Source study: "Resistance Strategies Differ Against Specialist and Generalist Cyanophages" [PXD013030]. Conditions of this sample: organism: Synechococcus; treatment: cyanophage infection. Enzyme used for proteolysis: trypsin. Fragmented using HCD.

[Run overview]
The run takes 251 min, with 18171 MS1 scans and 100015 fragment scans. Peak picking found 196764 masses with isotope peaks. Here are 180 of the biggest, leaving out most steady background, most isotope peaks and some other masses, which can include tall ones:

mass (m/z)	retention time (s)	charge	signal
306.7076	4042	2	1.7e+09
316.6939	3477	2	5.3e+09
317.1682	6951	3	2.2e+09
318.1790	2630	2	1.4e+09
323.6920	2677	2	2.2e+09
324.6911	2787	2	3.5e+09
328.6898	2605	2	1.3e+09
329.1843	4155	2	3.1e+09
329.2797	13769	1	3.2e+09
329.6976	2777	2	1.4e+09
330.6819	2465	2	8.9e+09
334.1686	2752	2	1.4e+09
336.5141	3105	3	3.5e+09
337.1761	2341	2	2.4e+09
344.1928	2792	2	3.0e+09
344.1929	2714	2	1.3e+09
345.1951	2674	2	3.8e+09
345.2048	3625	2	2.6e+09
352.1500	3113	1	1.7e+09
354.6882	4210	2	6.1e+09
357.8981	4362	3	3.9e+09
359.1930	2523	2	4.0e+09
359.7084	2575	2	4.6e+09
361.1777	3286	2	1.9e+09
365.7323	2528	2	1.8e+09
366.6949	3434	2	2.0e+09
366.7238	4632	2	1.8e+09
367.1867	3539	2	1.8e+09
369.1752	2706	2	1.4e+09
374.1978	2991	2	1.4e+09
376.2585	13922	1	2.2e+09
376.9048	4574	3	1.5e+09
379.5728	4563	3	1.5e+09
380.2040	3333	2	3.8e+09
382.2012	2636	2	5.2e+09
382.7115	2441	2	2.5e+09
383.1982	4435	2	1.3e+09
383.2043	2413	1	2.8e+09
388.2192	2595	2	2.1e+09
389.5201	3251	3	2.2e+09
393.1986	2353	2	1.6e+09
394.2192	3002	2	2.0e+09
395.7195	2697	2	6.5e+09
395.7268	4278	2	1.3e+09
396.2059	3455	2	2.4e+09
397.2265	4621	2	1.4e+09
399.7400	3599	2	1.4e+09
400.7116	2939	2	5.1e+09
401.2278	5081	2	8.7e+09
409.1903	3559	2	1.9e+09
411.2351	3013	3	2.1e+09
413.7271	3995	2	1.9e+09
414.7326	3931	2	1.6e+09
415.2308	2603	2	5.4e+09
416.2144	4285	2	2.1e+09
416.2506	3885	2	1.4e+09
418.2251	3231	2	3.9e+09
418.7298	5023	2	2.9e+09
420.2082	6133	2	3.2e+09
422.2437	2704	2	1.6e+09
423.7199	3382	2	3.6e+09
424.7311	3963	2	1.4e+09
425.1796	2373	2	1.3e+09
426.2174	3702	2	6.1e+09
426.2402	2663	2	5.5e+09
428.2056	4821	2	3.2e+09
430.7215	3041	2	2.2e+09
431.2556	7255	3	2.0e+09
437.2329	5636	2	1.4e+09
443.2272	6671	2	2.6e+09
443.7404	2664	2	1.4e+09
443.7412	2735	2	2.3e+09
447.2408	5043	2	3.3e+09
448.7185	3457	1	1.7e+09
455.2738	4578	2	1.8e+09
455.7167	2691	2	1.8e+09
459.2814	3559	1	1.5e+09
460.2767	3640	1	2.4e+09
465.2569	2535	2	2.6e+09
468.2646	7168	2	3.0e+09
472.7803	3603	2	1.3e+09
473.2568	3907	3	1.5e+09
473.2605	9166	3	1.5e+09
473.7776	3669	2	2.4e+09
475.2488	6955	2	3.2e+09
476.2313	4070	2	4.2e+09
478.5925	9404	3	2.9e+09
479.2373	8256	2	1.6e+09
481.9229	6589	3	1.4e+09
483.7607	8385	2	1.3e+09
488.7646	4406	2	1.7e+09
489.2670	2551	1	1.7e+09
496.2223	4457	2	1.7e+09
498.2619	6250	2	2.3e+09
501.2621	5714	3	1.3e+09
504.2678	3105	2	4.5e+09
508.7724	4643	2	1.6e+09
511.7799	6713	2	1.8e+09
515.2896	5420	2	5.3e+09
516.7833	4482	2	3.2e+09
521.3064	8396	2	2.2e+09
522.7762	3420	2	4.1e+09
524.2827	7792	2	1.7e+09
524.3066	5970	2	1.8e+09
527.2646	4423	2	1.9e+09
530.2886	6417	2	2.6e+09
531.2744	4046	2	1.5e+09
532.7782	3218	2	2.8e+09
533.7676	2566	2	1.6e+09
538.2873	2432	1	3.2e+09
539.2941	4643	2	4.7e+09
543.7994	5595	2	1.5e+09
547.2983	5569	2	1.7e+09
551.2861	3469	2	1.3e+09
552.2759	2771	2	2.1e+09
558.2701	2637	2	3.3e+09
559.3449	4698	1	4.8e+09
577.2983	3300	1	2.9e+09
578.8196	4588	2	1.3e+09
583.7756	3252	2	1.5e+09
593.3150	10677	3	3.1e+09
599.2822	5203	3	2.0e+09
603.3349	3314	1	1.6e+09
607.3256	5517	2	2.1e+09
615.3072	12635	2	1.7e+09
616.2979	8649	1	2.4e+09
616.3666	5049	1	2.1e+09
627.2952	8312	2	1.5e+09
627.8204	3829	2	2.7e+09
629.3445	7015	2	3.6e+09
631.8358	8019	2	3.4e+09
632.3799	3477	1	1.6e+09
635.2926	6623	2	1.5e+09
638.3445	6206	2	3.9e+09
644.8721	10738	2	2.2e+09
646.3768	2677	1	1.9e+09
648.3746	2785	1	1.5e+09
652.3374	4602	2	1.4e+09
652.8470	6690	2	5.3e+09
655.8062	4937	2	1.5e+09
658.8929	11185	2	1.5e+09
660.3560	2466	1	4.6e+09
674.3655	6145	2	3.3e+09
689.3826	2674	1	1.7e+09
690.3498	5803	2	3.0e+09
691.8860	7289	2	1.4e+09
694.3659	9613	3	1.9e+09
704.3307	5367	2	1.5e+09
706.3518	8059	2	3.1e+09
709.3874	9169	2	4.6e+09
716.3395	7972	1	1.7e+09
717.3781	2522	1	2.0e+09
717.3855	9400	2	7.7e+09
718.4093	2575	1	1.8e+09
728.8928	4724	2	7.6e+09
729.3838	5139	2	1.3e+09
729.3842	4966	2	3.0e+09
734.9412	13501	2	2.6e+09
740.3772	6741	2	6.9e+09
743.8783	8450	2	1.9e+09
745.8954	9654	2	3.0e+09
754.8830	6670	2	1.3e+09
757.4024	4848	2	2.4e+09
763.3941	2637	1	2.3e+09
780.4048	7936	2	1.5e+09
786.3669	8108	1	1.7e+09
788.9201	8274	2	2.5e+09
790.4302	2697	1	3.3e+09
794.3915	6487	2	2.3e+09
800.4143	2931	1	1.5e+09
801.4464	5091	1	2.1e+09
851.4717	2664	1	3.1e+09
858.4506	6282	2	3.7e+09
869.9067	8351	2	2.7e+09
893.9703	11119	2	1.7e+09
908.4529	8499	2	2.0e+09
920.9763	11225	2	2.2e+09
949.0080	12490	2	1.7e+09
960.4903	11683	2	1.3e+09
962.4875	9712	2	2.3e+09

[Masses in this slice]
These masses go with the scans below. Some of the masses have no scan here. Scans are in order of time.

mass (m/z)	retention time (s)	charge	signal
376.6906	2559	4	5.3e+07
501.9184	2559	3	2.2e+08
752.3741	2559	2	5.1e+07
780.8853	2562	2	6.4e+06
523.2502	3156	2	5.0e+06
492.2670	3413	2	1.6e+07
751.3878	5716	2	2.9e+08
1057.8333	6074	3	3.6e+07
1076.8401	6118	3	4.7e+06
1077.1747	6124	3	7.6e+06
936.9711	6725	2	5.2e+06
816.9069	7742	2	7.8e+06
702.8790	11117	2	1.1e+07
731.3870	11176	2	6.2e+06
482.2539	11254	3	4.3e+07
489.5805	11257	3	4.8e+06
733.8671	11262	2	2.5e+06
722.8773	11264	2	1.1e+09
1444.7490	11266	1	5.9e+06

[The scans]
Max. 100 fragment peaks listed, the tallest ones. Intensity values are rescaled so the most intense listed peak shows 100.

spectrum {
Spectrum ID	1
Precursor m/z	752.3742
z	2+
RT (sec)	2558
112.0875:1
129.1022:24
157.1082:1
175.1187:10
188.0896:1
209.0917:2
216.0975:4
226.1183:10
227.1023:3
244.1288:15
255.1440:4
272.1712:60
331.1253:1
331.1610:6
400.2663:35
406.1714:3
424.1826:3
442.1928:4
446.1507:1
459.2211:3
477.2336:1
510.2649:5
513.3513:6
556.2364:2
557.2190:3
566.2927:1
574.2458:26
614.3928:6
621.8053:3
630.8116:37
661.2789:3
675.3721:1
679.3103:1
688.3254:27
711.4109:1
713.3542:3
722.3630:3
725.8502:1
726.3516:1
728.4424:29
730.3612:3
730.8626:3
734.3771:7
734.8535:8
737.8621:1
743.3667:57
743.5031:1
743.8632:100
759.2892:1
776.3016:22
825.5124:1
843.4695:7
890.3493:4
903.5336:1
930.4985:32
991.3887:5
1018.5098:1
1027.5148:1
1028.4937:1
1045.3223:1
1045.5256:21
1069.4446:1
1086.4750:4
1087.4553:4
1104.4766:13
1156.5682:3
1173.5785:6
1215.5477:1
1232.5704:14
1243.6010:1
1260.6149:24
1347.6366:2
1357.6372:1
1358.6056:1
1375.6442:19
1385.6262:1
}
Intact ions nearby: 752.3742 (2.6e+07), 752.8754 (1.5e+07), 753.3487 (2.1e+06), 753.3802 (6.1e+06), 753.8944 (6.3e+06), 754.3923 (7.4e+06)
Fragment ions: 175.1187 [y1 +R], 272.1712 [y2 +P], 400.2663 [y3 +K], 513.3513 [y4 +I], 614.3928 [y5 +T], 728.4424 [y6 +N], 843.4695 [y7 +D], 930.4985 [y8 +S], 1045.5256 [y9 +D], 1173.5785 [y10 +Q], 1260.6149 [y11 +S], 630.8116 [y11(2+)], 1375.6442 [y12 +D], 688.3254 [y12(2+)], 244.1288 [b2 +KD], 331.1610 [b3 +S], 459.2211 [b4 +Q], 574.2458 [b5 +D], 661.2789 [b6 +S], 776.3016 [b7 +D], 890.3493 [b8 +N], 991.3887 [b9 +T], 1104.4766 [b10 +I], 1232.5704 [b11 +K], 157.1082 [y1-H2O], 255.1440 [y2-NH3], 711.4109 [y6-NH3], 1027.5148 [y9-H2O], 1028.4937 [y9-NH3], 1156.5682 [y10-NH3], 1243.6010 [y11-NH3], 621.8053 [y11-H2O(2+)], 1357.6372 [y12-H2O], 1358.6056 [y12-NH3], 226.1183 [b2-H2O], 227.1023 [b2-NH3], 442.1928 [b4-NH3], 556.2364 [b5-H2O], 557.2190 [b5-NH3], 1086.4750 [b10-H2O], 1087.4553 [b10-NH3], 1215.5477 [b11-NH3], 743.3667 [precursor-H2O(2+)], 743.8632 [precursor-NH3(2+)], 216.0975 [int SQ], 331.1253 [int DSQ], 446.1507 [int DSQD], 112.0875 [immonium R-NH3]
Sequence: KDSQDSDNTIKPR (99%)

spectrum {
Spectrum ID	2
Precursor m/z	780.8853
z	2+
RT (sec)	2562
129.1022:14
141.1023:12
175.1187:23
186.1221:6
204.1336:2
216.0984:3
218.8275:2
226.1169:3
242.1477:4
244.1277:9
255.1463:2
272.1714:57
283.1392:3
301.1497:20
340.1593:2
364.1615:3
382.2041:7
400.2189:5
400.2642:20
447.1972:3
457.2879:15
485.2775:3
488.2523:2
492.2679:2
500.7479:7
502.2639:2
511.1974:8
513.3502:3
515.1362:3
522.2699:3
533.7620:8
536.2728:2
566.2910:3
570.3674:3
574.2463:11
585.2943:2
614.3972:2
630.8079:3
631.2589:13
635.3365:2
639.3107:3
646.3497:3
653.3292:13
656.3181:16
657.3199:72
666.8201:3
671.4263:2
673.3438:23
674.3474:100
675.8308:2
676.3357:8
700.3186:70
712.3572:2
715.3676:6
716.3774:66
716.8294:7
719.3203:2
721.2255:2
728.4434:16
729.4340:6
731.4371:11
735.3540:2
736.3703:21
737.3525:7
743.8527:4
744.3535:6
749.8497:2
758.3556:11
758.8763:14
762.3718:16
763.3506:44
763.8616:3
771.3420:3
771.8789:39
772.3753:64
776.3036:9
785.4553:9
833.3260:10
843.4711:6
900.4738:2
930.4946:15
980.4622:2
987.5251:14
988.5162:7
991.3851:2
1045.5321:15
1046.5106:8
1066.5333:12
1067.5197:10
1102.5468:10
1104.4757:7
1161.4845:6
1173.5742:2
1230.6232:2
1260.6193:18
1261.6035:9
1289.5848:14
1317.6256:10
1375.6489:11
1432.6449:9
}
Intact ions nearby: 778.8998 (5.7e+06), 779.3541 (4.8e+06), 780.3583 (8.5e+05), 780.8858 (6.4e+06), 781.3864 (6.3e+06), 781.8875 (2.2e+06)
Compared with scan 1, this peptide measures about 57.02 Da heavier. Recurring here: scan 1's y5, y6, y7, y8, y9, y10, y11 and y11(2+). Shifted by that mass: scan 1's b2 to 301.1497, b5 to 631.2589, b7 to 833.3260, b10 to 1161.4845, b11 to 1289.5848.
Fragment ions: 175.1187 [y1 +R], 272.1714 [y2 +P], 400.2642 [y3 +K], 513.3502 [y4 +I], 614.3972 [y5 +T], 728.4434 [y6 +N], 843.4711 [y7 +D], 930.4946 [y8 +S], 1045.5321 [y9 +D], 1173.5742 [y10 +Q], 1260.6193 [y11 +S], 630.8079 [y11(2+)], 1432.6449 [y12 +D[Carbamidomethyl]], 716.8294 [y12(2+)], 301.1497 [b2 +KD[Carbamidomethyl]], 631.2589 [b5 +SQD], 833.3260 [b7 +SD], 1161.4845 [b10 +NTI], 1289.5848 [b11 +K], 255.1463 [y2-NH3], 283.1392 [b2-H2O], 1261.6035 [a11], 771.8789 [precursor-H2O(2+)], 772.3753 [precursor-NH3(2+)]
Sequence: KD[Carbamidomethyl]SQDSDNTIKPR (60%); or K[Carbamidomethyl]DSQDSDNTIKPR (10%); or other (30%)
Localization is not certain.

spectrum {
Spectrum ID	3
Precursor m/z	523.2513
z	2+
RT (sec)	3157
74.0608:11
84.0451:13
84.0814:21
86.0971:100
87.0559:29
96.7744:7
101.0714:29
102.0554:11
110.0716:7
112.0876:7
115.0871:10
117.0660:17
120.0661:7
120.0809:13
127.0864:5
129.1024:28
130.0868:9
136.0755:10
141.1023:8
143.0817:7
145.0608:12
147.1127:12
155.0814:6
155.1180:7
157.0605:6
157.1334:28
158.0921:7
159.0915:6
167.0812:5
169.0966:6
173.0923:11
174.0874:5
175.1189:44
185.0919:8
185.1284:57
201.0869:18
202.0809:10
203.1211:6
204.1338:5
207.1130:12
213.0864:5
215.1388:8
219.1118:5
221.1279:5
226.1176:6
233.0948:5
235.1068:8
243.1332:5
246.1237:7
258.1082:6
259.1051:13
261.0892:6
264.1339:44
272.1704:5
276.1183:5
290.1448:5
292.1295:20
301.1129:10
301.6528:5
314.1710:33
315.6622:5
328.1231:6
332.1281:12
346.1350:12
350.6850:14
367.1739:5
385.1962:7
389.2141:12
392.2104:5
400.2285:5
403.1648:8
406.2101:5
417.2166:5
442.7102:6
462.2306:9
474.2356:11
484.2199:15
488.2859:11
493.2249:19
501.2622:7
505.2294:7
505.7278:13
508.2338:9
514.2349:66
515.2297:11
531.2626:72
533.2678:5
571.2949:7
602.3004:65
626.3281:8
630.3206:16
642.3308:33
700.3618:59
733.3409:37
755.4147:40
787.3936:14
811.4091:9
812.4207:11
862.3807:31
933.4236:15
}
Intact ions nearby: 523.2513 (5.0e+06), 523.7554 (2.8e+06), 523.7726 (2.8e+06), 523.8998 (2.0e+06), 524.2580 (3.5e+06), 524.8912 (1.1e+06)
Fragment ions: 175.1189 [y1 +R], 290.1448 [y2 +D], 389.2141 [y3 +V], 488.2859 [y4 +V], 700.3618 [y6 +PD], 350.6850 [y6(2+)], 787.3936 [y7 +S], 145.0608 [b2 +SG], 259.1051 [b3 +N], 346.1350 [b4 +S], 158.0921 [y1-NH3], 385.1962 [y7-H2O(2+)], 442.7102 [y8-NH3(2+)], 328.1231 [b4-H2O], 117.0660 [a2], 87.0559 [immonium N], 112.0876 [immonium R-NH3]
Sequence: SGNSPDVVDR (99%)

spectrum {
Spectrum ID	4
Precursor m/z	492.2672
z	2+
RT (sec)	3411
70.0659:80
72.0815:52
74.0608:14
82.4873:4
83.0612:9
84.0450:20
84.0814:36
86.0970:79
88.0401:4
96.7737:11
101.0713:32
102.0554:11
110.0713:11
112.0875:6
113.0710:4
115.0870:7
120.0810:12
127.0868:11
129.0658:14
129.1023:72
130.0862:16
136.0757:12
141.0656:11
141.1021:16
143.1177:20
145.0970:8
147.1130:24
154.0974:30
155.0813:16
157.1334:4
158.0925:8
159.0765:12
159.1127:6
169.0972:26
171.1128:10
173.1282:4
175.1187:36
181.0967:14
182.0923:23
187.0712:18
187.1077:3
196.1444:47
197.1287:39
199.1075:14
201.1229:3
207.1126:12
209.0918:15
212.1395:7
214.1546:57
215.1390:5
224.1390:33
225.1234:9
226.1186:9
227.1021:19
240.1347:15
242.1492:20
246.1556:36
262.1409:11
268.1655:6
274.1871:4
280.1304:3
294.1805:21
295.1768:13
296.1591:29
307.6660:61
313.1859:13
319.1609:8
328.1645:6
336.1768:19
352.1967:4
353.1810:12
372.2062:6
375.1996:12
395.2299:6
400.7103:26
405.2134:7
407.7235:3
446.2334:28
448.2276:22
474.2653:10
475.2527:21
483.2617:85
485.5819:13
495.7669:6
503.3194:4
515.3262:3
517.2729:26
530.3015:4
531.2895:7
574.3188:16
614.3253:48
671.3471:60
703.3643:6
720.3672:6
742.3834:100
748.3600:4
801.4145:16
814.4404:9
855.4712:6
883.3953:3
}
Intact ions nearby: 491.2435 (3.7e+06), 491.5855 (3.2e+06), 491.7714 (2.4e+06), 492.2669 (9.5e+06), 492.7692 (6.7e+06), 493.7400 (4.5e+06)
Fragment ions: 175.1187 [y1 +R], 246.1556 [y2 +A], 375.1996 [y3 +E], 446.2334 [y4 +A], 517.2729 [y5 +A], 614.3253 [y6 +P], 307.6660 [y6(2+)], 671.3471 [y7 +G], 336.1768 [y7(2+)], 742.3834 [y8 +A], 855.4712 [y9 +L], 242.1492 [b2 +QL], 313.1859 [b3 +A], 158.0925 [y1-NH3], 224.1390 [b2-H2O], 225.1234 [b2-NH3], 295.1768 [b3-H2O], 296.1591 [b3-NH3], 352.1967 [b4-H2O], 353.1810 [b4-NH3], 720.3672 [b8-H2O], 101.0713 [a1], 214.1546 [a2], 483.2617 [precursor-H2O(2+)], 127.0868 [int GP-CO], 129.0658 [int AG], 141.1021 [int PA-CO], 155.0813 [int GP], 169.0972 [int PA], 226.1186 [int AGP], 240.1347 [int PAA], 70.0659 [immonium P], 84.0450 [immonium E-H2O], 86.0970 [immonium L/I], 102.0554 [immonium E], 112.0875 [immonium R-NH3]
Sequence: QLAGPAAEAR (99%)

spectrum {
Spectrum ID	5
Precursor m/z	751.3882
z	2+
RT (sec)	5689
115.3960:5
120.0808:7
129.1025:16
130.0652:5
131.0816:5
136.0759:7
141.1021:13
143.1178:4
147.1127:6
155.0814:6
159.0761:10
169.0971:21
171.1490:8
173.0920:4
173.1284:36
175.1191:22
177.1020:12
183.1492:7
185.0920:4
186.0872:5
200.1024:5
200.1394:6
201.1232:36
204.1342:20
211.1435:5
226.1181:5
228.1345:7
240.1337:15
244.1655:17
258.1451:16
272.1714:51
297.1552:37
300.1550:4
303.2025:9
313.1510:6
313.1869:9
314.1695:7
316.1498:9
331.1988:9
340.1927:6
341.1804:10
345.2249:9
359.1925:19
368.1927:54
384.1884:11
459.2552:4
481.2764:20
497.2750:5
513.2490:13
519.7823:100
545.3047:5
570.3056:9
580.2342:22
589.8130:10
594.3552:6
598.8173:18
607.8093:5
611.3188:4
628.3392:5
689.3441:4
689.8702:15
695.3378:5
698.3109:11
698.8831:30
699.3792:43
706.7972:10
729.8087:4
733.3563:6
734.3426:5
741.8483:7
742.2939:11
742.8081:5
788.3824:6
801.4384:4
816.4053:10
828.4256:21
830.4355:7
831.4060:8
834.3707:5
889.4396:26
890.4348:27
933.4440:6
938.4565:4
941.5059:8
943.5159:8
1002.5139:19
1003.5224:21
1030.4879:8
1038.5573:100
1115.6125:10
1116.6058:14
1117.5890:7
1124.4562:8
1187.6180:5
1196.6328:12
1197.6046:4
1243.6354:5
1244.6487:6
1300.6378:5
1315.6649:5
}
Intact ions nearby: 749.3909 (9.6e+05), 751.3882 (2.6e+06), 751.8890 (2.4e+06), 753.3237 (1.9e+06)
Fragment ions: 175.1191 [y1 +R], 345.2249 [y3 +AV], 545.3047 [y5 +AE], 933.4440 [y8 +EAM[Carbamidomethyl]], 201.1232 [b2 +SL], 258.1451 [b3 +G], 359.1925 [b4 +T], 240.1337 [b3-H2O], 341.1804 [b4-H2O], 173.1284 [a2], 331.1988 [a4]
Sequence: SLGTPLEAM[Carbamidomethyl]AEAVR (35%); or SLGTPLE[Carbamidomethyl]AMAEAVR (5%); or other (60%)
Localization is not certain.

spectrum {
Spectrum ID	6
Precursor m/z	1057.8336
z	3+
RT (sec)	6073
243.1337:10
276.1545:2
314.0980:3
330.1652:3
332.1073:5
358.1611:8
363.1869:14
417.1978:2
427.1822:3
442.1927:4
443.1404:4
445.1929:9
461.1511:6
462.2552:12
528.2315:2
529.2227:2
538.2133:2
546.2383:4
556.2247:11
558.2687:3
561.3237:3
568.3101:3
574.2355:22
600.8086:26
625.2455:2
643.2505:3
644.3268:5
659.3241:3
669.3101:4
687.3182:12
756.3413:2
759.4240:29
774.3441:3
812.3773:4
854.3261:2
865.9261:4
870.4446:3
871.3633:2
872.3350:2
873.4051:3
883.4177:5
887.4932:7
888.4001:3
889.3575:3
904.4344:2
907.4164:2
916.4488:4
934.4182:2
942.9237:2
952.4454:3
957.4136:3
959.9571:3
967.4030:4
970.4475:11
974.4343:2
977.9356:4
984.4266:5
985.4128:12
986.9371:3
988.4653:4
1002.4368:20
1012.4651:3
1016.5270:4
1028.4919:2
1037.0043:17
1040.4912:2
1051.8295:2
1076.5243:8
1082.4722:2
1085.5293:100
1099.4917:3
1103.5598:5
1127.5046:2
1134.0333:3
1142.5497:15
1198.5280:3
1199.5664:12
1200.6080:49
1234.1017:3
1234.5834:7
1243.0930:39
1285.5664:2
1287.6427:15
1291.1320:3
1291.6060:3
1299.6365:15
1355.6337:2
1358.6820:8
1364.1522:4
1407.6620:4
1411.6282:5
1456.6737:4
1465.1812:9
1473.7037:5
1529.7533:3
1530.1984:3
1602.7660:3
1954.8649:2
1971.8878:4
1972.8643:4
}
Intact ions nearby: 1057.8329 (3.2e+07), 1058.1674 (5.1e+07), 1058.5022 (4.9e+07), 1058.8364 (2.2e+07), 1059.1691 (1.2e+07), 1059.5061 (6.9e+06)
Fragment ions: 276.1545 [y2 +EK], 363.1869 [y3 +S], 462.2552 [y4 +V], 561.3237 [y5 +V], 759.4240 [y7 +PT], 887.4932 [y8 +Q], 1016.5270 [y9 +E], 1103.5598 [y10 +S], 1200.6080 [y11 +P], 600.8086 [y11(2+)], 1287.6427 [y12 +S], 644.3268 [y12(2+)], 1358.6820 [y13 +A], 1473.7037 [y14 +D], 1602.7660 [y15 +E], 865.9261 [y16(2+) +K], 916.4488 [y17(2+) +T], 959.9571 [y18(2+) +S], 988.4653 [y19(2+) +G], 1037.0043 [y20(2+) +P], 1085.5293 [y21(2+) +P], 1142.5497 [y22(2+) +N], 1199.5664 [y23(2+) +N], 1243.0930 [y24(2+) +S], 1299.6365 [y25(2+) +I], 1364.1522 [y26(2+) +E], 1407.6620 [y27(2+) +S], 1465.1812 [y28(2+) +D], 243.1337 [b2 +IE], 358.1611 [b3 +D], 445.1929 [b4 +S], 574.2355 [b5 +E], 687.3182 [b6 +I], 774.3441 [b7 +S], 888.4001 [b8 +N], 1002.4368 [b9 +N], 1099.4917 [b10 +P], 907.4164 [b17(2+)], 942.9237 [b18(2+) +A], 1971.8878 [b19 +S], 1355.6337 [b26(2+)], 1456.6737 [y14-NH3], 1028.4919 [y20-NH3(2+)], 1076.5243 [y21-H2O(2+)], 1134.0333 [y22-NH3(2+)], 1234.5834 [y24-NH3(2+)], 427.1822 [b4-H2O], 556.2247 [b5-H2O], 669.3101 [b6-H2O], 756.3413 [b7-H2O], 871.3633 [b8-NH3], 984.4266 [b9-H2O], 985.4128 [b9-NH3], 1082.4722 [b10-NH3], 934.4182 [b18-NH3(2+)], 1954.8649 [b19-NH3], 977.9356 [b19-NH3(2+)], 1198.5280 [b23-NH3(2+)], 330.1652 [a3], 417.1978 [a4], 546.2383 [a5], 659.3241 [a6], 1051.8295 [precursor-H2O(3+)], 314.0980 [int EDS-H2O], 332.1073 [int EDS], 442.1927 [int PSEQ], 461.1511 [int EDSE], 568.3101 [int PPGSTK]
Sequence: IEDSEISNNPPGSTKEDASPSEQPTVVSEK (99%)

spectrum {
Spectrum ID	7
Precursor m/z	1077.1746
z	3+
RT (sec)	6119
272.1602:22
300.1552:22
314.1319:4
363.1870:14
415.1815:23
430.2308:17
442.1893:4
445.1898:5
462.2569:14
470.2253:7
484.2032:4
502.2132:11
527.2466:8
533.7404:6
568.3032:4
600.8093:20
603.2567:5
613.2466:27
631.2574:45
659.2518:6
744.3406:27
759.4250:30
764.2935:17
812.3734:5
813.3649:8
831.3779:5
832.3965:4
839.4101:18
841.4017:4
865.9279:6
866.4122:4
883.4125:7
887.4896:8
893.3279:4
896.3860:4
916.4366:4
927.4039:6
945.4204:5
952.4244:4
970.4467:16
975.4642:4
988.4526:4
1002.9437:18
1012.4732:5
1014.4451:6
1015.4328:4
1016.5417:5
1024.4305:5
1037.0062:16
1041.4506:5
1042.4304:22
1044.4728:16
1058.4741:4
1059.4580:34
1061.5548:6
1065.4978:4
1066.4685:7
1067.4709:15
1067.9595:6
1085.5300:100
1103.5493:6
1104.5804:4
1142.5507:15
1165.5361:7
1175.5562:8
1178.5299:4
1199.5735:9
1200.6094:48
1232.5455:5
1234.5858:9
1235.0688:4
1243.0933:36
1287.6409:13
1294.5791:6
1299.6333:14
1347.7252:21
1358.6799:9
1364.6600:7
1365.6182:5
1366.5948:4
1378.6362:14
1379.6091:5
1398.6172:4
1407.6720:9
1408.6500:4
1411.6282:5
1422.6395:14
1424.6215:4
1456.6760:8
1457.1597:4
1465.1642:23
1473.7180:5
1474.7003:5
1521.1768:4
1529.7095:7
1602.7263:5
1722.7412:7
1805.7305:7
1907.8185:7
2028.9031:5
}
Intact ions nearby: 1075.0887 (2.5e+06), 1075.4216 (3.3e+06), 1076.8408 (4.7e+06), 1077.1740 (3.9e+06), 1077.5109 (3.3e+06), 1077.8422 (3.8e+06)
Fragment ions: nothing assigned
Sequence: no confident match

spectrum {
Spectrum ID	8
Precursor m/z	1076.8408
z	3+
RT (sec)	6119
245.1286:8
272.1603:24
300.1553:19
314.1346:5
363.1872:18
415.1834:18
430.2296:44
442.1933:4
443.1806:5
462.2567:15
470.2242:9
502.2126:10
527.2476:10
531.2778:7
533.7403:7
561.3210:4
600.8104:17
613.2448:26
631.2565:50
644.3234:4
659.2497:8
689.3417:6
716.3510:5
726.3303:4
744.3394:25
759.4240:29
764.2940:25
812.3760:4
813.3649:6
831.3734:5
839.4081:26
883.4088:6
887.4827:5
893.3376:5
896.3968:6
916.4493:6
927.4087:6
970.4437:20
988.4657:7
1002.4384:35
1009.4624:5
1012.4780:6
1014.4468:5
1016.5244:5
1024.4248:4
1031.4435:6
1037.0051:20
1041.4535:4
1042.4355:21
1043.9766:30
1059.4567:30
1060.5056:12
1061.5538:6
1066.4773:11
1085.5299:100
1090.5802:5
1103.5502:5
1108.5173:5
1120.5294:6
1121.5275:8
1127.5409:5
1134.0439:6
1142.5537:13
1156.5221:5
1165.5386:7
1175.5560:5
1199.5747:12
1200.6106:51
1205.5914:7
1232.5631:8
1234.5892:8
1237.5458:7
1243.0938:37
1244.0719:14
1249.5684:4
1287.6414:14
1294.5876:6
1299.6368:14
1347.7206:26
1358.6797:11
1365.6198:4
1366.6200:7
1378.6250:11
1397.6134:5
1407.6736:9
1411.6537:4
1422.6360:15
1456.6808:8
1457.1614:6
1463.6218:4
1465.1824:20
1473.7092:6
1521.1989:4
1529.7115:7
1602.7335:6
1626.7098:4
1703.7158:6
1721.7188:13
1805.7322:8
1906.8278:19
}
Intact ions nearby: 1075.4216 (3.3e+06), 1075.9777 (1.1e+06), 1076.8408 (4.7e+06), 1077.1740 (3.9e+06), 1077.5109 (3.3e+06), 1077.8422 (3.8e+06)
Against scan 6, the neutral mass is about 57.02 Da heavier. Recurring here: scan 6's y20(2+), y21(2+), y22(2+), y23(2+), y24(2+), y25(2+), y27(2+) and y28(2+). Moved by the same mass: that scan's b2 to 300.1553, b3 to 415.1834, b4 to 502.2126, b5 to 631.2565, b6 to 744.3394.
Fragment ions: 363.1872 [y3 +SEK], 462.2567 [y4 +V], 561.3210 [y5 +V], 759.4240 [y7 +PT], 887.4827 [y8 +Q], 1016.5244 [y9 +E], 1103.5502 [y10 +S], 1200.6106 [y11 +P], 600.8104 [y11(2+)], 1287.6414 [y12 +S], 644.3234 [y12(2+)], 1358.6797 [y13 +A], 1473.7092 [y14 +D], 1602.7335 [y15 +E], 916.4493 [y17(2+) +TK], 988.4657 [y19(2+) +GS], 1037.0051 [y20(2+) +P], 1085.5299 [y21(2+) +P], 1142.5537 [y22(2+) +N], 1199.5747 [y23(2+) +N], 1243.0938 [y24(2+) +S], 1299.6368 [y25(2+) +I], 1407.6736 [y27(2+) +SE], 1465.1824 [y28(2+) +D], 1529.7115 [y29(2+) +E], 300.1553 [b2 +[Carbamidomethyl]-IE], 415.1834 [b3 +D], 502.2126 [b4 +S], 631.2565 [b5 +E], 744.3394 [b6 +I], 831.3734 [b7 +S], 1059.4567 [b9 +NN], 1156.5221 [b10 +P], 1397.6134 [b13 +PGS], 1456.6808 [y14-NH3], 1134.0439 [y22-NH3(2+)], 1234.5892 [y24-NH3(2+)], 1521.1989 [y29-NH3(2+)], 613.2448 [b5-H2O], 726.3303 [b6-H2O], 813.3649 [b7-H2O], 927.4087 [b8-H2O], 1041.4535 [b9-H2O], 1042.4355 [b9-NH3], 272.1603 [a2], 716.3510 [a6], 314.1346 [int PSE], 442.1933 [int PSEQ]
Sequence: [Carbamidomethyl]-IEDSEISNNPPGSTKEDASPSEQPTVVSEK (60%); or IE[Carbamidomethyl]DSEISNNPPGSTKEDASPSEQPTVVSEK (20%); or other (20%)
Localization is not certain.

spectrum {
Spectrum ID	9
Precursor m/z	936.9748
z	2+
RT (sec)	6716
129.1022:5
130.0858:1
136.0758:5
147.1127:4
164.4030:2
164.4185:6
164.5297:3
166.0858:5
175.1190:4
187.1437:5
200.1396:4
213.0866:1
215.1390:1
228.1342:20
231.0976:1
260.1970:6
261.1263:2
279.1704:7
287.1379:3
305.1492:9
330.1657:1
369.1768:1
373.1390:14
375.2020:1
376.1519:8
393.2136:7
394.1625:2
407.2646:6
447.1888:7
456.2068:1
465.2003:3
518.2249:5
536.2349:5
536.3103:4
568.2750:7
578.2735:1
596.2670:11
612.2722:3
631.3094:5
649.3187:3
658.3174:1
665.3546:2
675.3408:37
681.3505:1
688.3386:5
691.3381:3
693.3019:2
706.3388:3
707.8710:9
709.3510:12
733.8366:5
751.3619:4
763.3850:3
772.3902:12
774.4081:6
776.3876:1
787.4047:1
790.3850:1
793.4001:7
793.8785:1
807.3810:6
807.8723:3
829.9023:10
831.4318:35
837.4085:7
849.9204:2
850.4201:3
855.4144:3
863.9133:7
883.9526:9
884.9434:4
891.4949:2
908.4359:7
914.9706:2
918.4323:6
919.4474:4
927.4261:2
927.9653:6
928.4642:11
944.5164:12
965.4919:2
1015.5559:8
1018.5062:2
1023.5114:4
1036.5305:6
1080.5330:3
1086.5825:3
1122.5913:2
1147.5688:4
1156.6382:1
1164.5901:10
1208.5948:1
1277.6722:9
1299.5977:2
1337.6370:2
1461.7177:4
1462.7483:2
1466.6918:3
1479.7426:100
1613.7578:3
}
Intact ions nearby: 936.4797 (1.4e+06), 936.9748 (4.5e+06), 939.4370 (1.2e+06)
Fragment ions: 147.1127 [y1 +K], 260.1970 [y2 +L], 407.2646 [y3 +F], 536.3103 [y4 +E], 665.3546 [y5 +E], 793.4001 [y6 +Q], 908.4359 [y7 +D], 1036.5305 [y8 +K], 1164.5901 [y9 +Q], 1277.6722 [y10 +I], 707.8710 [y11(2+) +H], 772.3902 [y12(2+) +E], 829.9023 [y13(2+) +D], 215.1390 [b2 +TI], 330.1657 [b3 +D], 596.2670 [b5 +EH], 709.3510 [b6 +I], 837.4085 [b7 +Q], 1080.5330 [b9 +KD], 1208.5948 [b10 +Q], 1337.6370 [b11 +E], 733.8366 [b12(2+) +E], 1613.7578 [b13 +F], 807.3810 [b13(2+)], 863.9133 [b14(2+) +L], 129.1022 [y1-H2O], 130.0858 [y1-NH3], 776.3876 [y6-NH3], 1147.5688 [y9-NH3], 763.3850 [y12-H2O(2+)], 691.3381 [b6-H2O], 187.1437 [a2], 568.2750 [a5], 927.9653 [precursor-H2O(2+)], 928.4642 [precursor-NH3(2+)]
Sequence: TIDEHIQKDQEEFLK (99%)

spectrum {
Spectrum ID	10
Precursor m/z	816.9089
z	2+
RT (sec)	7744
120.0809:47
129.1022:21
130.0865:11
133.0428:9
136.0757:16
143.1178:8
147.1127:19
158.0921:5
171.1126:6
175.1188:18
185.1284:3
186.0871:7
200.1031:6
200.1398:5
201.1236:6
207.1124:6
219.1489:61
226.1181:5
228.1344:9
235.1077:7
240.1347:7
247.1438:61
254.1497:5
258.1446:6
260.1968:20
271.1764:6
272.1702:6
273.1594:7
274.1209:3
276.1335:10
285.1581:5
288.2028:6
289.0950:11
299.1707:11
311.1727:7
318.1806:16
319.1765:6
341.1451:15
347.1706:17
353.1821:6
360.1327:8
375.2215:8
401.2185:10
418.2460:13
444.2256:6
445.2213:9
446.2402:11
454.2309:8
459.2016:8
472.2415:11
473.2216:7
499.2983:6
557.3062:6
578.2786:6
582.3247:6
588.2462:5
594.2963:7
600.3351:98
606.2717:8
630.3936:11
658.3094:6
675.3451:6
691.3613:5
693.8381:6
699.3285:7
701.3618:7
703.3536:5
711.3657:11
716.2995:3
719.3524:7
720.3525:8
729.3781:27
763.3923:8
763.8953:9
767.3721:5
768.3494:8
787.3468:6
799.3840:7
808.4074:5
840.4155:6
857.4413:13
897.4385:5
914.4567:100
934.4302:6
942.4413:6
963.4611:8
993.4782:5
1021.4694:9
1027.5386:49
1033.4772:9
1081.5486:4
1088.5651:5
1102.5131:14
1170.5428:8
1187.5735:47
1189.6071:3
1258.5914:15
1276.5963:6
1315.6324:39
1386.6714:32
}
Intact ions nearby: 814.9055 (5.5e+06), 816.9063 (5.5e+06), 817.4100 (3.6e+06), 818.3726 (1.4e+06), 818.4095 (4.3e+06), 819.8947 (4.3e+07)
Fragment ions: 147.1127 [y1 +K], 260.1968 [y2 +L], 375.2215 [y3 +D], 600.3351 [y5 +PQ], 729.3781 [y6 +E], 857.4413 [y7 +Q], 914.4567 [y8 +G], 1027.5386 [y9 +L], 1187.5735 [y10 +C[Carbamidomethyl]], 1315.6324 [y12 +GA], 1386.6714 [y13 +A], 693.8381 [y13(2+)], 767.3721 [y14(2+) +F], 247.1438 [b2 +VF], 318.1806 [b3 +A], 446.2402 [b5 +GA], 606.2717 [b6 +C[Carbamidomethyl]], 719.3524 [b7 +L], 1033.4772 [b10 +GQE], 1258.5914 [b12 +PQ], 129.1022 [y1-H2O], 130.0865 [y1-NH3], 582.3247 [y5-H2O], 711.3657 [y6-H2O], 840.4155 [y7-NH3], 897.4385 [y8-NH3], 1170.5428 [y10-NH3], 219.1489 [a2], 418.2460 [a5], 578.2786 [a6], 691.3613 [a7], 143.1178 [int LG-CO], 158.0921 [int GQ-CO], 171.1126 [int LG], 186.0871 [int GQ], 200.1031 [int AGA], 226.1181 [int PQ], 274.1209 [int C[Carbamidomethyl]L], 276.1335 [int FAG], 289.0950 [int GAC[Carbamidomethyl]], 299.1707 [int LGQ], 341.1451 [int PQD], 347.1706 [int FAGA], 360.1327 [int AGAC[Carbamidomethyl]], 454.2309 [int PQDL], 459.2016 [int C[Carbamidomethyl]LGQ], 120.0809 [immonium F], 133.0428 [immonium C(cam)]
Sequence: VFAGAC[Carbamidomethyl]LGQEPQDLK (99%)

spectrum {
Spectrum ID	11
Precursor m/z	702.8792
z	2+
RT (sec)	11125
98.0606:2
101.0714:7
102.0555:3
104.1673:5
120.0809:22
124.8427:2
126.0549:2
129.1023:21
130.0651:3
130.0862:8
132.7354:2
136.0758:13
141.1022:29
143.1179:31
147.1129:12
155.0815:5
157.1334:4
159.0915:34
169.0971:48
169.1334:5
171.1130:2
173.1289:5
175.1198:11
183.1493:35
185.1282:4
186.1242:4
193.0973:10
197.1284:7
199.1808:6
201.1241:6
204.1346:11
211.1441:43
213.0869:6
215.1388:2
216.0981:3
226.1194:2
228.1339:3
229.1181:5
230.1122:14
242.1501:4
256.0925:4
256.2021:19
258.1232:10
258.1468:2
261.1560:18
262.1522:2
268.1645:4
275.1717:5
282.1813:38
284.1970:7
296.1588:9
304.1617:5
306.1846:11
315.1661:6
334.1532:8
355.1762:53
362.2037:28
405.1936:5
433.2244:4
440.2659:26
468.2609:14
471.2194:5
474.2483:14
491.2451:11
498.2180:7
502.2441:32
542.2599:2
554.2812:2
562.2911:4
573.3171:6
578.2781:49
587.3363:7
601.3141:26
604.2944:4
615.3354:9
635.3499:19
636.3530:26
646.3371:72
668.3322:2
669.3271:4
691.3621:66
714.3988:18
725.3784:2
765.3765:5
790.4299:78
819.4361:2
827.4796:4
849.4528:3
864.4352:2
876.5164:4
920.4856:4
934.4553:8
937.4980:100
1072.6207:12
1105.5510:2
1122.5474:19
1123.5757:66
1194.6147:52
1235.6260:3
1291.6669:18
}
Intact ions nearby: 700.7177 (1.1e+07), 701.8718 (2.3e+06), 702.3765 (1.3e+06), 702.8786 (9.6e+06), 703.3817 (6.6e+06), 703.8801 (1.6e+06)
Fragment ions: 147.1129 [y1 +K], 204.1346 [y2 +G], 261.1560 [y3 +G], 362.2037 [y4 +T], 491.2451 [y5 +E], 578.2781 [y6 +S], 691.3621 [y7 +I], 790.4299 [y8 +V], 937.4980 [y9 +F], 1123.5757 [y10 +W], 562.2911 [y10(2+)], 1194.6147 [y11 +A], 1291.6669 [y12 +P], 646.3371 [y12(2+)], 211.1441 [b2 +IP], 282.1813 [b3 +A], 468.2609 [b4 +W], 714.3988 [b6 +FV], 827.4796 [b7 +I], 129.1023 [y1-H2O], 130.0862 [y1-NH3], 186.1242 [y2-H2O], 183.1493 [a2], 440.2659 [a4], 141.1022 [int PA-CO], 169.0971 [int PA], 173.1289 [int IS-CO], 201.1241 [int IS], 216.0981 [int TGG], 258.1232 [int AW], 334.1532 [int WF], 355.1762 [int PAW], 405.1936 [int AWF], 433.2244 [int WFV], 502.2441 [int PAWF], 601.3141 [int PAWFV], 102.0555 [immonium E], 120.0809 [immonium F], 159.0915 [immonium W]
Sequence: IPAWFVISETGGK (99%)

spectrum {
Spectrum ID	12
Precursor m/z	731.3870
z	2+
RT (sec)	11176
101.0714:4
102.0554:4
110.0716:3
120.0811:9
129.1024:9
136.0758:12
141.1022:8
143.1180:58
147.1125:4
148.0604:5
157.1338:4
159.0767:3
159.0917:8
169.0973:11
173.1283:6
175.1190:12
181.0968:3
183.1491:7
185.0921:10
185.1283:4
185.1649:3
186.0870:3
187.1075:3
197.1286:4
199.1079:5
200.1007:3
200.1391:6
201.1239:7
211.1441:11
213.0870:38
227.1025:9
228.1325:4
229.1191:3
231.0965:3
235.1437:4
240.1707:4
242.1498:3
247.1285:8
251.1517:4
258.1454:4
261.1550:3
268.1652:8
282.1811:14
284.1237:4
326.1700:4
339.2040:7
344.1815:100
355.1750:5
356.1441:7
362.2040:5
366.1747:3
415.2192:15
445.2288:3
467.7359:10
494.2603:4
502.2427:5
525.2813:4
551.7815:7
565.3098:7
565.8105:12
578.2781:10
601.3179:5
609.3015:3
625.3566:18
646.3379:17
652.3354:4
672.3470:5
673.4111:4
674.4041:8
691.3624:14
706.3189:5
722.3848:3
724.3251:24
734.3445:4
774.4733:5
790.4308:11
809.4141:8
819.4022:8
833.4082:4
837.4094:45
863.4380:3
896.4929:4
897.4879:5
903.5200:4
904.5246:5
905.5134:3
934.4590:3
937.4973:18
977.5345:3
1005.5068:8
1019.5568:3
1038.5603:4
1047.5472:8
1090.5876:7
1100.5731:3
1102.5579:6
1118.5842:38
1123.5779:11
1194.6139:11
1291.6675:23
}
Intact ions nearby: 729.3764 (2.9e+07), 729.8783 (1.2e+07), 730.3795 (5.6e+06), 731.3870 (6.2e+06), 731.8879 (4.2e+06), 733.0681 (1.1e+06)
Compared with scan 11, the neutral mass is about 57.02 Da heavier. Recurring here: scan 11's y6, y7, y8, y9, y10, y11, y12 and y12(2+). Moved by the same mass: that scan's b2 to 268.1652, b3 to 339.2040, b4 to 525.2813.
Fragment ions: 147.1125 [y1 +K], 261.1550 [y3 +GG], 362.2040 [y4 +T], 578.2781 [y6 +SE], 691.3624 [y7 +I], 790.4308 [y8 +V], 937.4973 [y9 +F], 1123.5779 [y10 +W], 1194.6139 [y11 +A], 1291.6675 [y12 +P], 646.3379 [y12(2+)], 268.1652 [b2 +[Carbamidomethyl]-IP], 339.2040 [b3 +A], 525.2813 [b4 +W], 672.3470 [b5 +F], 1100.5731 [b9], 129.1024 [y1-H2O], 187.1075 [y2-NH3], 143.1180 [a1], 240.1707 [a2], 722.3848 [precursor-H2O(2+)], 355.1750 [int PAW], 502.2427 [int PAWF], 102.0554 [immonium E], 120.0811 [immonium F], 159.0917 [immonium W]
Sequence: [Carbamidomethyl]-IPAWFVISETGGK (90%)

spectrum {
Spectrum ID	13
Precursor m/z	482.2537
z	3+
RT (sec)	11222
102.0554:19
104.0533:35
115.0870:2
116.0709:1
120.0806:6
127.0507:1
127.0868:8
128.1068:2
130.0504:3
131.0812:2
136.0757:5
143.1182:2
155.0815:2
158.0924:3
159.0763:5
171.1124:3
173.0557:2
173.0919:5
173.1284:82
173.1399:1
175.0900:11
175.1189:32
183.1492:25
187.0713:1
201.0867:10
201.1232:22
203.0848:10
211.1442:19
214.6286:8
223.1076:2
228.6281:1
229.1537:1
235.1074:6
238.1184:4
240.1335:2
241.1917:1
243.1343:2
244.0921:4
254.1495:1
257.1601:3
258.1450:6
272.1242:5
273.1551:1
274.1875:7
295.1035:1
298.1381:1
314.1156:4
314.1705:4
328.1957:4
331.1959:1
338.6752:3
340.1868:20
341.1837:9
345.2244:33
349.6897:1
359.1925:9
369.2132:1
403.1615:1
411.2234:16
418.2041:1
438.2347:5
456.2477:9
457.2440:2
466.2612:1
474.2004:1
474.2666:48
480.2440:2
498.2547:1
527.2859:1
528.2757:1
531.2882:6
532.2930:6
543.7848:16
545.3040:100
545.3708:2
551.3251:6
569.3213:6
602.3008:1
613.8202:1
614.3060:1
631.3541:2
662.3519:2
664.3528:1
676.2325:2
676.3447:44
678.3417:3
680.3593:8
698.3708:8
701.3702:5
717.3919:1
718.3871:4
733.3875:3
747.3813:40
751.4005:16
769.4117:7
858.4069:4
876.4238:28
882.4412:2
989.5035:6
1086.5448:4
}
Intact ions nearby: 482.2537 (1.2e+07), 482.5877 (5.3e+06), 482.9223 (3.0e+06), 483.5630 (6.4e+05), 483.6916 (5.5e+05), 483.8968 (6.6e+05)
Fragment ions: 175.1189 [y1 +R], 274.1875 [y2 +V], 345.2244 [y3 +A], 474.2666 [y4 +E], 545.3040 [y5 +A], 273.1551 [y5(2+)], 676.3447 [y6 +M], 338.6752 [y6(2+)], 747.3813 [y7 +A], 876.4238 [y8 +E], 989.5035 [y9 +L], 543.7848 [y10(2+) +P], 201.1232 [b2 +SL], 258.1450 [b3 +G], 359.1925 [b4 +T], 456.2477 [b5 +P], 698.3708 [b7 +LE], 769.4117 [b8 +A], 158.0924 [y1-NH3], 257.1601 [y2-NH3], 328.1957 [y3-NH3], 457.2440 [y4-NH3], 528.2757 [y5-NH3], 858.4069 [y8-H2O], 614.3060 [y12-NH3(2+)], 240.1335 [b3-H2O], 341.1837 [b4-H2O], 438.2347 [b5-H2O], 680.3593 [b7-H2O], 751.4005 [b8-H2O], 882.4412 [b9-H2O], 173.1284 [a2], 331.1959 [a4], 131.0812 [int GT-CO], 143.1182 [int LG-CO], 159.0763 [int GT], 171.1124 [int LG], 173.0919 [int EA-CO], 175.0900 [int AM-CO], 183.1492 [int PL-CO], 201.0867 [int EA], 203.0848 [int AM], 211.1442 [int PL], 243.1343 [int LE], 272.1242 [int AEA], 314.1705 [int LEA], 340.1868 [int PLE], 369.2132 [int LGTP], 403.1615 [int EAMA], 411.2234 [int PLEA], 102.0554 [immonium E], 104.0533 [immonium M]
Sequence: SLGTPLEAMAEAVR (99%)

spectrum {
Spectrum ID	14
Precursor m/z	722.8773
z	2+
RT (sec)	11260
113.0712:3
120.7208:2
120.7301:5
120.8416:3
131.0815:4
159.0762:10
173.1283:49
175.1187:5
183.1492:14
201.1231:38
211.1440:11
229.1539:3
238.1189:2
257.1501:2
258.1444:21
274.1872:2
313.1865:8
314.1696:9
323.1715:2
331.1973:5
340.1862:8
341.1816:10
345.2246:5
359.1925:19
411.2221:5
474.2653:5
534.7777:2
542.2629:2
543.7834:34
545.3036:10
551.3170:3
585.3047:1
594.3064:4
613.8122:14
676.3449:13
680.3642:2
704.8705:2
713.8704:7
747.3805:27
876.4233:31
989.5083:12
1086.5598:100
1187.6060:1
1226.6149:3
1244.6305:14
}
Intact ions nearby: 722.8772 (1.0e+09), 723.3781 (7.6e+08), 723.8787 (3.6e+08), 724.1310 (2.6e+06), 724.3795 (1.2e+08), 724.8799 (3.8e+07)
Same neutral mass as scan 13, in a different charge state. Recurring here: scan 13's y3, y4, y5, y6, y7, y8, y9 and y10(2+).
Fragment ions: 175.1187 [y1 +R], 274.1872 [y2 +V], 345.2246 [y3 +A], 474.2653 [y4 +E], 545.3036 [y5 +A], 676.3449 [y6 +M], 747.3805 [y7 +A], 876.4233 [y8 +E], 989.5083 [y9 +L], 1086.5598 [y10 +P], 543.7834 [y10(2+)], 1187.6060 [y11 +T], 594.3064 [y11(2+)], 1244.6305 [y12 +G], 201.1231 [b2 +SL], 258.1444 [b3 +G], 359.1925 [b4 +T], 534.7777 [y10-H2O(2+)], 585.3047 [y11-H2O(2+)], 1226.6149 [y12-H2O], 613.8122 [y12-H2O(2+)], 341.1816 [b4-H2O], 551.3170 [b6-H2O], 680.3642 [b7-H2O], 173.1283 [a2], 331.1973 [a4], 713.8704 [precursor-H2O(2+)], 131.0815 [int GT-CO], 159.0762 [int GT], 183.1492 [int PL-CO], 211.1440 [int PL], 314.1696 [int LEA], 340.1862 [int PLE], 411.2221 [int PLEA], 542.2629 [int PLEAM]
Sequence: SLGTPLEAMAEAVR (99%)

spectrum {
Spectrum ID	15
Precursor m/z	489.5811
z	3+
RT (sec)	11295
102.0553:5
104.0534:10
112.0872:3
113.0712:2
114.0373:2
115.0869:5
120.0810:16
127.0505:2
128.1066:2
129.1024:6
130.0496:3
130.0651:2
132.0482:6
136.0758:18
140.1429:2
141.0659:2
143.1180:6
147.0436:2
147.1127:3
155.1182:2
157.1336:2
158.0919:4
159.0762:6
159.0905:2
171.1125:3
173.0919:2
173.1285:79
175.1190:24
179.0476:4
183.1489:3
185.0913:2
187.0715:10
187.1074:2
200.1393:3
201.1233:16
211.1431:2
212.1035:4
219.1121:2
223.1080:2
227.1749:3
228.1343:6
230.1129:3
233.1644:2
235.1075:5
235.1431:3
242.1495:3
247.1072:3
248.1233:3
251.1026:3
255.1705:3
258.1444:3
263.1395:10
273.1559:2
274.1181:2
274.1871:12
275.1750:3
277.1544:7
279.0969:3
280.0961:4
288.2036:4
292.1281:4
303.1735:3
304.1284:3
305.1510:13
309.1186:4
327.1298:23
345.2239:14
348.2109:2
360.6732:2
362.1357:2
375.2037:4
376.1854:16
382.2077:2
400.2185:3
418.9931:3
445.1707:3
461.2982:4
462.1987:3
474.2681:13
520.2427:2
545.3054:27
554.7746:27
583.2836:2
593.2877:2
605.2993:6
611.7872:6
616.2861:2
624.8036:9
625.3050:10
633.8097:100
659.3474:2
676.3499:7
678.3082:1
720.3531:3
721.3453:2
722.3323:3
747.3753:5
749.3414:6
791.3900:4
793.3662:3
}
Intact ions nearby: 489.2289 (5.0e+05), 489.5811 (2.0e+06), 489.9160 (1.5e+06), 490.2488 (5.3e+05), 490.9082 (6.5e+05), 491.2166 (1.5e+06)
Against scan 14, the neutral mass is about 21.98 Da heavier. Shared peaks include scan 14's b3, y1, y2, y3, y4, y5, y6 and y7. Moved by the same mass, divided by the ion's charge: that scan's y10(2+) to 554.7746, y11(2+) to 605.2993.
Fragment ions: 175.1190 [y1 +R], 274.1871 [y2 +V], 345.2239 [y3 +A], 474.2681 [y4 +E], 545.3054 [y5 +A], 273.1559 [y5(2+)], 676.3499 [y6 +M], 747.3753 [y7 +A], 554.7746 [y10(2+) +PLE[Cation:Na]], 605.2993 [y11(2+) +T], 633.8097 [y12(2+) +G], 201.1233 [b2 +SL], 258.1444 [b3 +G], 720.3531 [b7], 791.3900 [b8 +A], 158.0919 [y1-NH3], 624.8036 [y12-H2O(2+)], 173.1285 [a2], 141.0659 [int GT-H2O], 143.1180 [int LG-CO], 159.0762 [int GT], 171.1125 [int LG], 183.1489 [int PL-CO], 211.1431 [int PL], 102.0553 [immonium E], 104.0534 [immonium M], 112.0872 [immonium R-NH3], 625.3050 [y12-H2O(2+)+i]
Sequence: SLGTPLEAMAEAVR plus a sodium ion in place of a proton (+21.982 Da), site not determined (90%)

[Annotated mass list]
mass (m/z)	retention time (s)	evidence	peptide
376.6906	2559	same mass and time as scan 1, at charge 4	KDSQDSDNTIKPR
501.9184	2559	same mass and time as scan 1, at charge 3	KDSQDSDNTIKPR
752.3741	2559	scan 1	KDSQDSDNTIKPR
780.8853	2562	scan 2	KD[Carbamidomethyl]SQDSDNTIKPR (uncertain)
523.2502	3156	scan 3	SGNSPDVVDR
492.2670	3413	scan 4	QLAGPAAEAR
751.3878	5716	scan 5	SLGTPLEAM[Carbamidomethyl]AEAVR (only a guess)
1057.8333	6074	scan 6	IEDSEISNNPPGSTKEDASPSEQPTVVSEK
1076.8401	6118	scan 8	[Carbamidomethyl]-IEDSEISNNPPGSTKEDASPSEQPTVVSEK (uncertain)
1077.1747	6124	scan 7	no label
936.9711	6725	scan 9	TIDEHIQKDQEEFLK
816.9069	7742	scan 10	VFAGAC[Carbamidomethyl]LGQEPQDLK
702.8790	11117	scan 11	IPAWFVISETGGK
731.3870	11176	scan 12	[Carbamidomethyl]-IPAWFVISETGGK
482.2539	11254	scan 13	SLGTPLEAMAEAVR
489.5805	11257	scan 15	SLGTPLEAMAEAVR with a sodium ion in place of a proton (+21.982 Da); the site is not settled
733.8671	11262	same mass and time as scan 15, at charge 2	SLGTPLEAMAEAVR, carrying a sodium ion in place of a proton (+21.982 Da) at an undetermined site
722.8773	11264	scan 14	SLGTPLEAMAEAVR
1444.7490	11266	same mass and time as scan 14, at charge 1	SLGTPLEAMAEAVR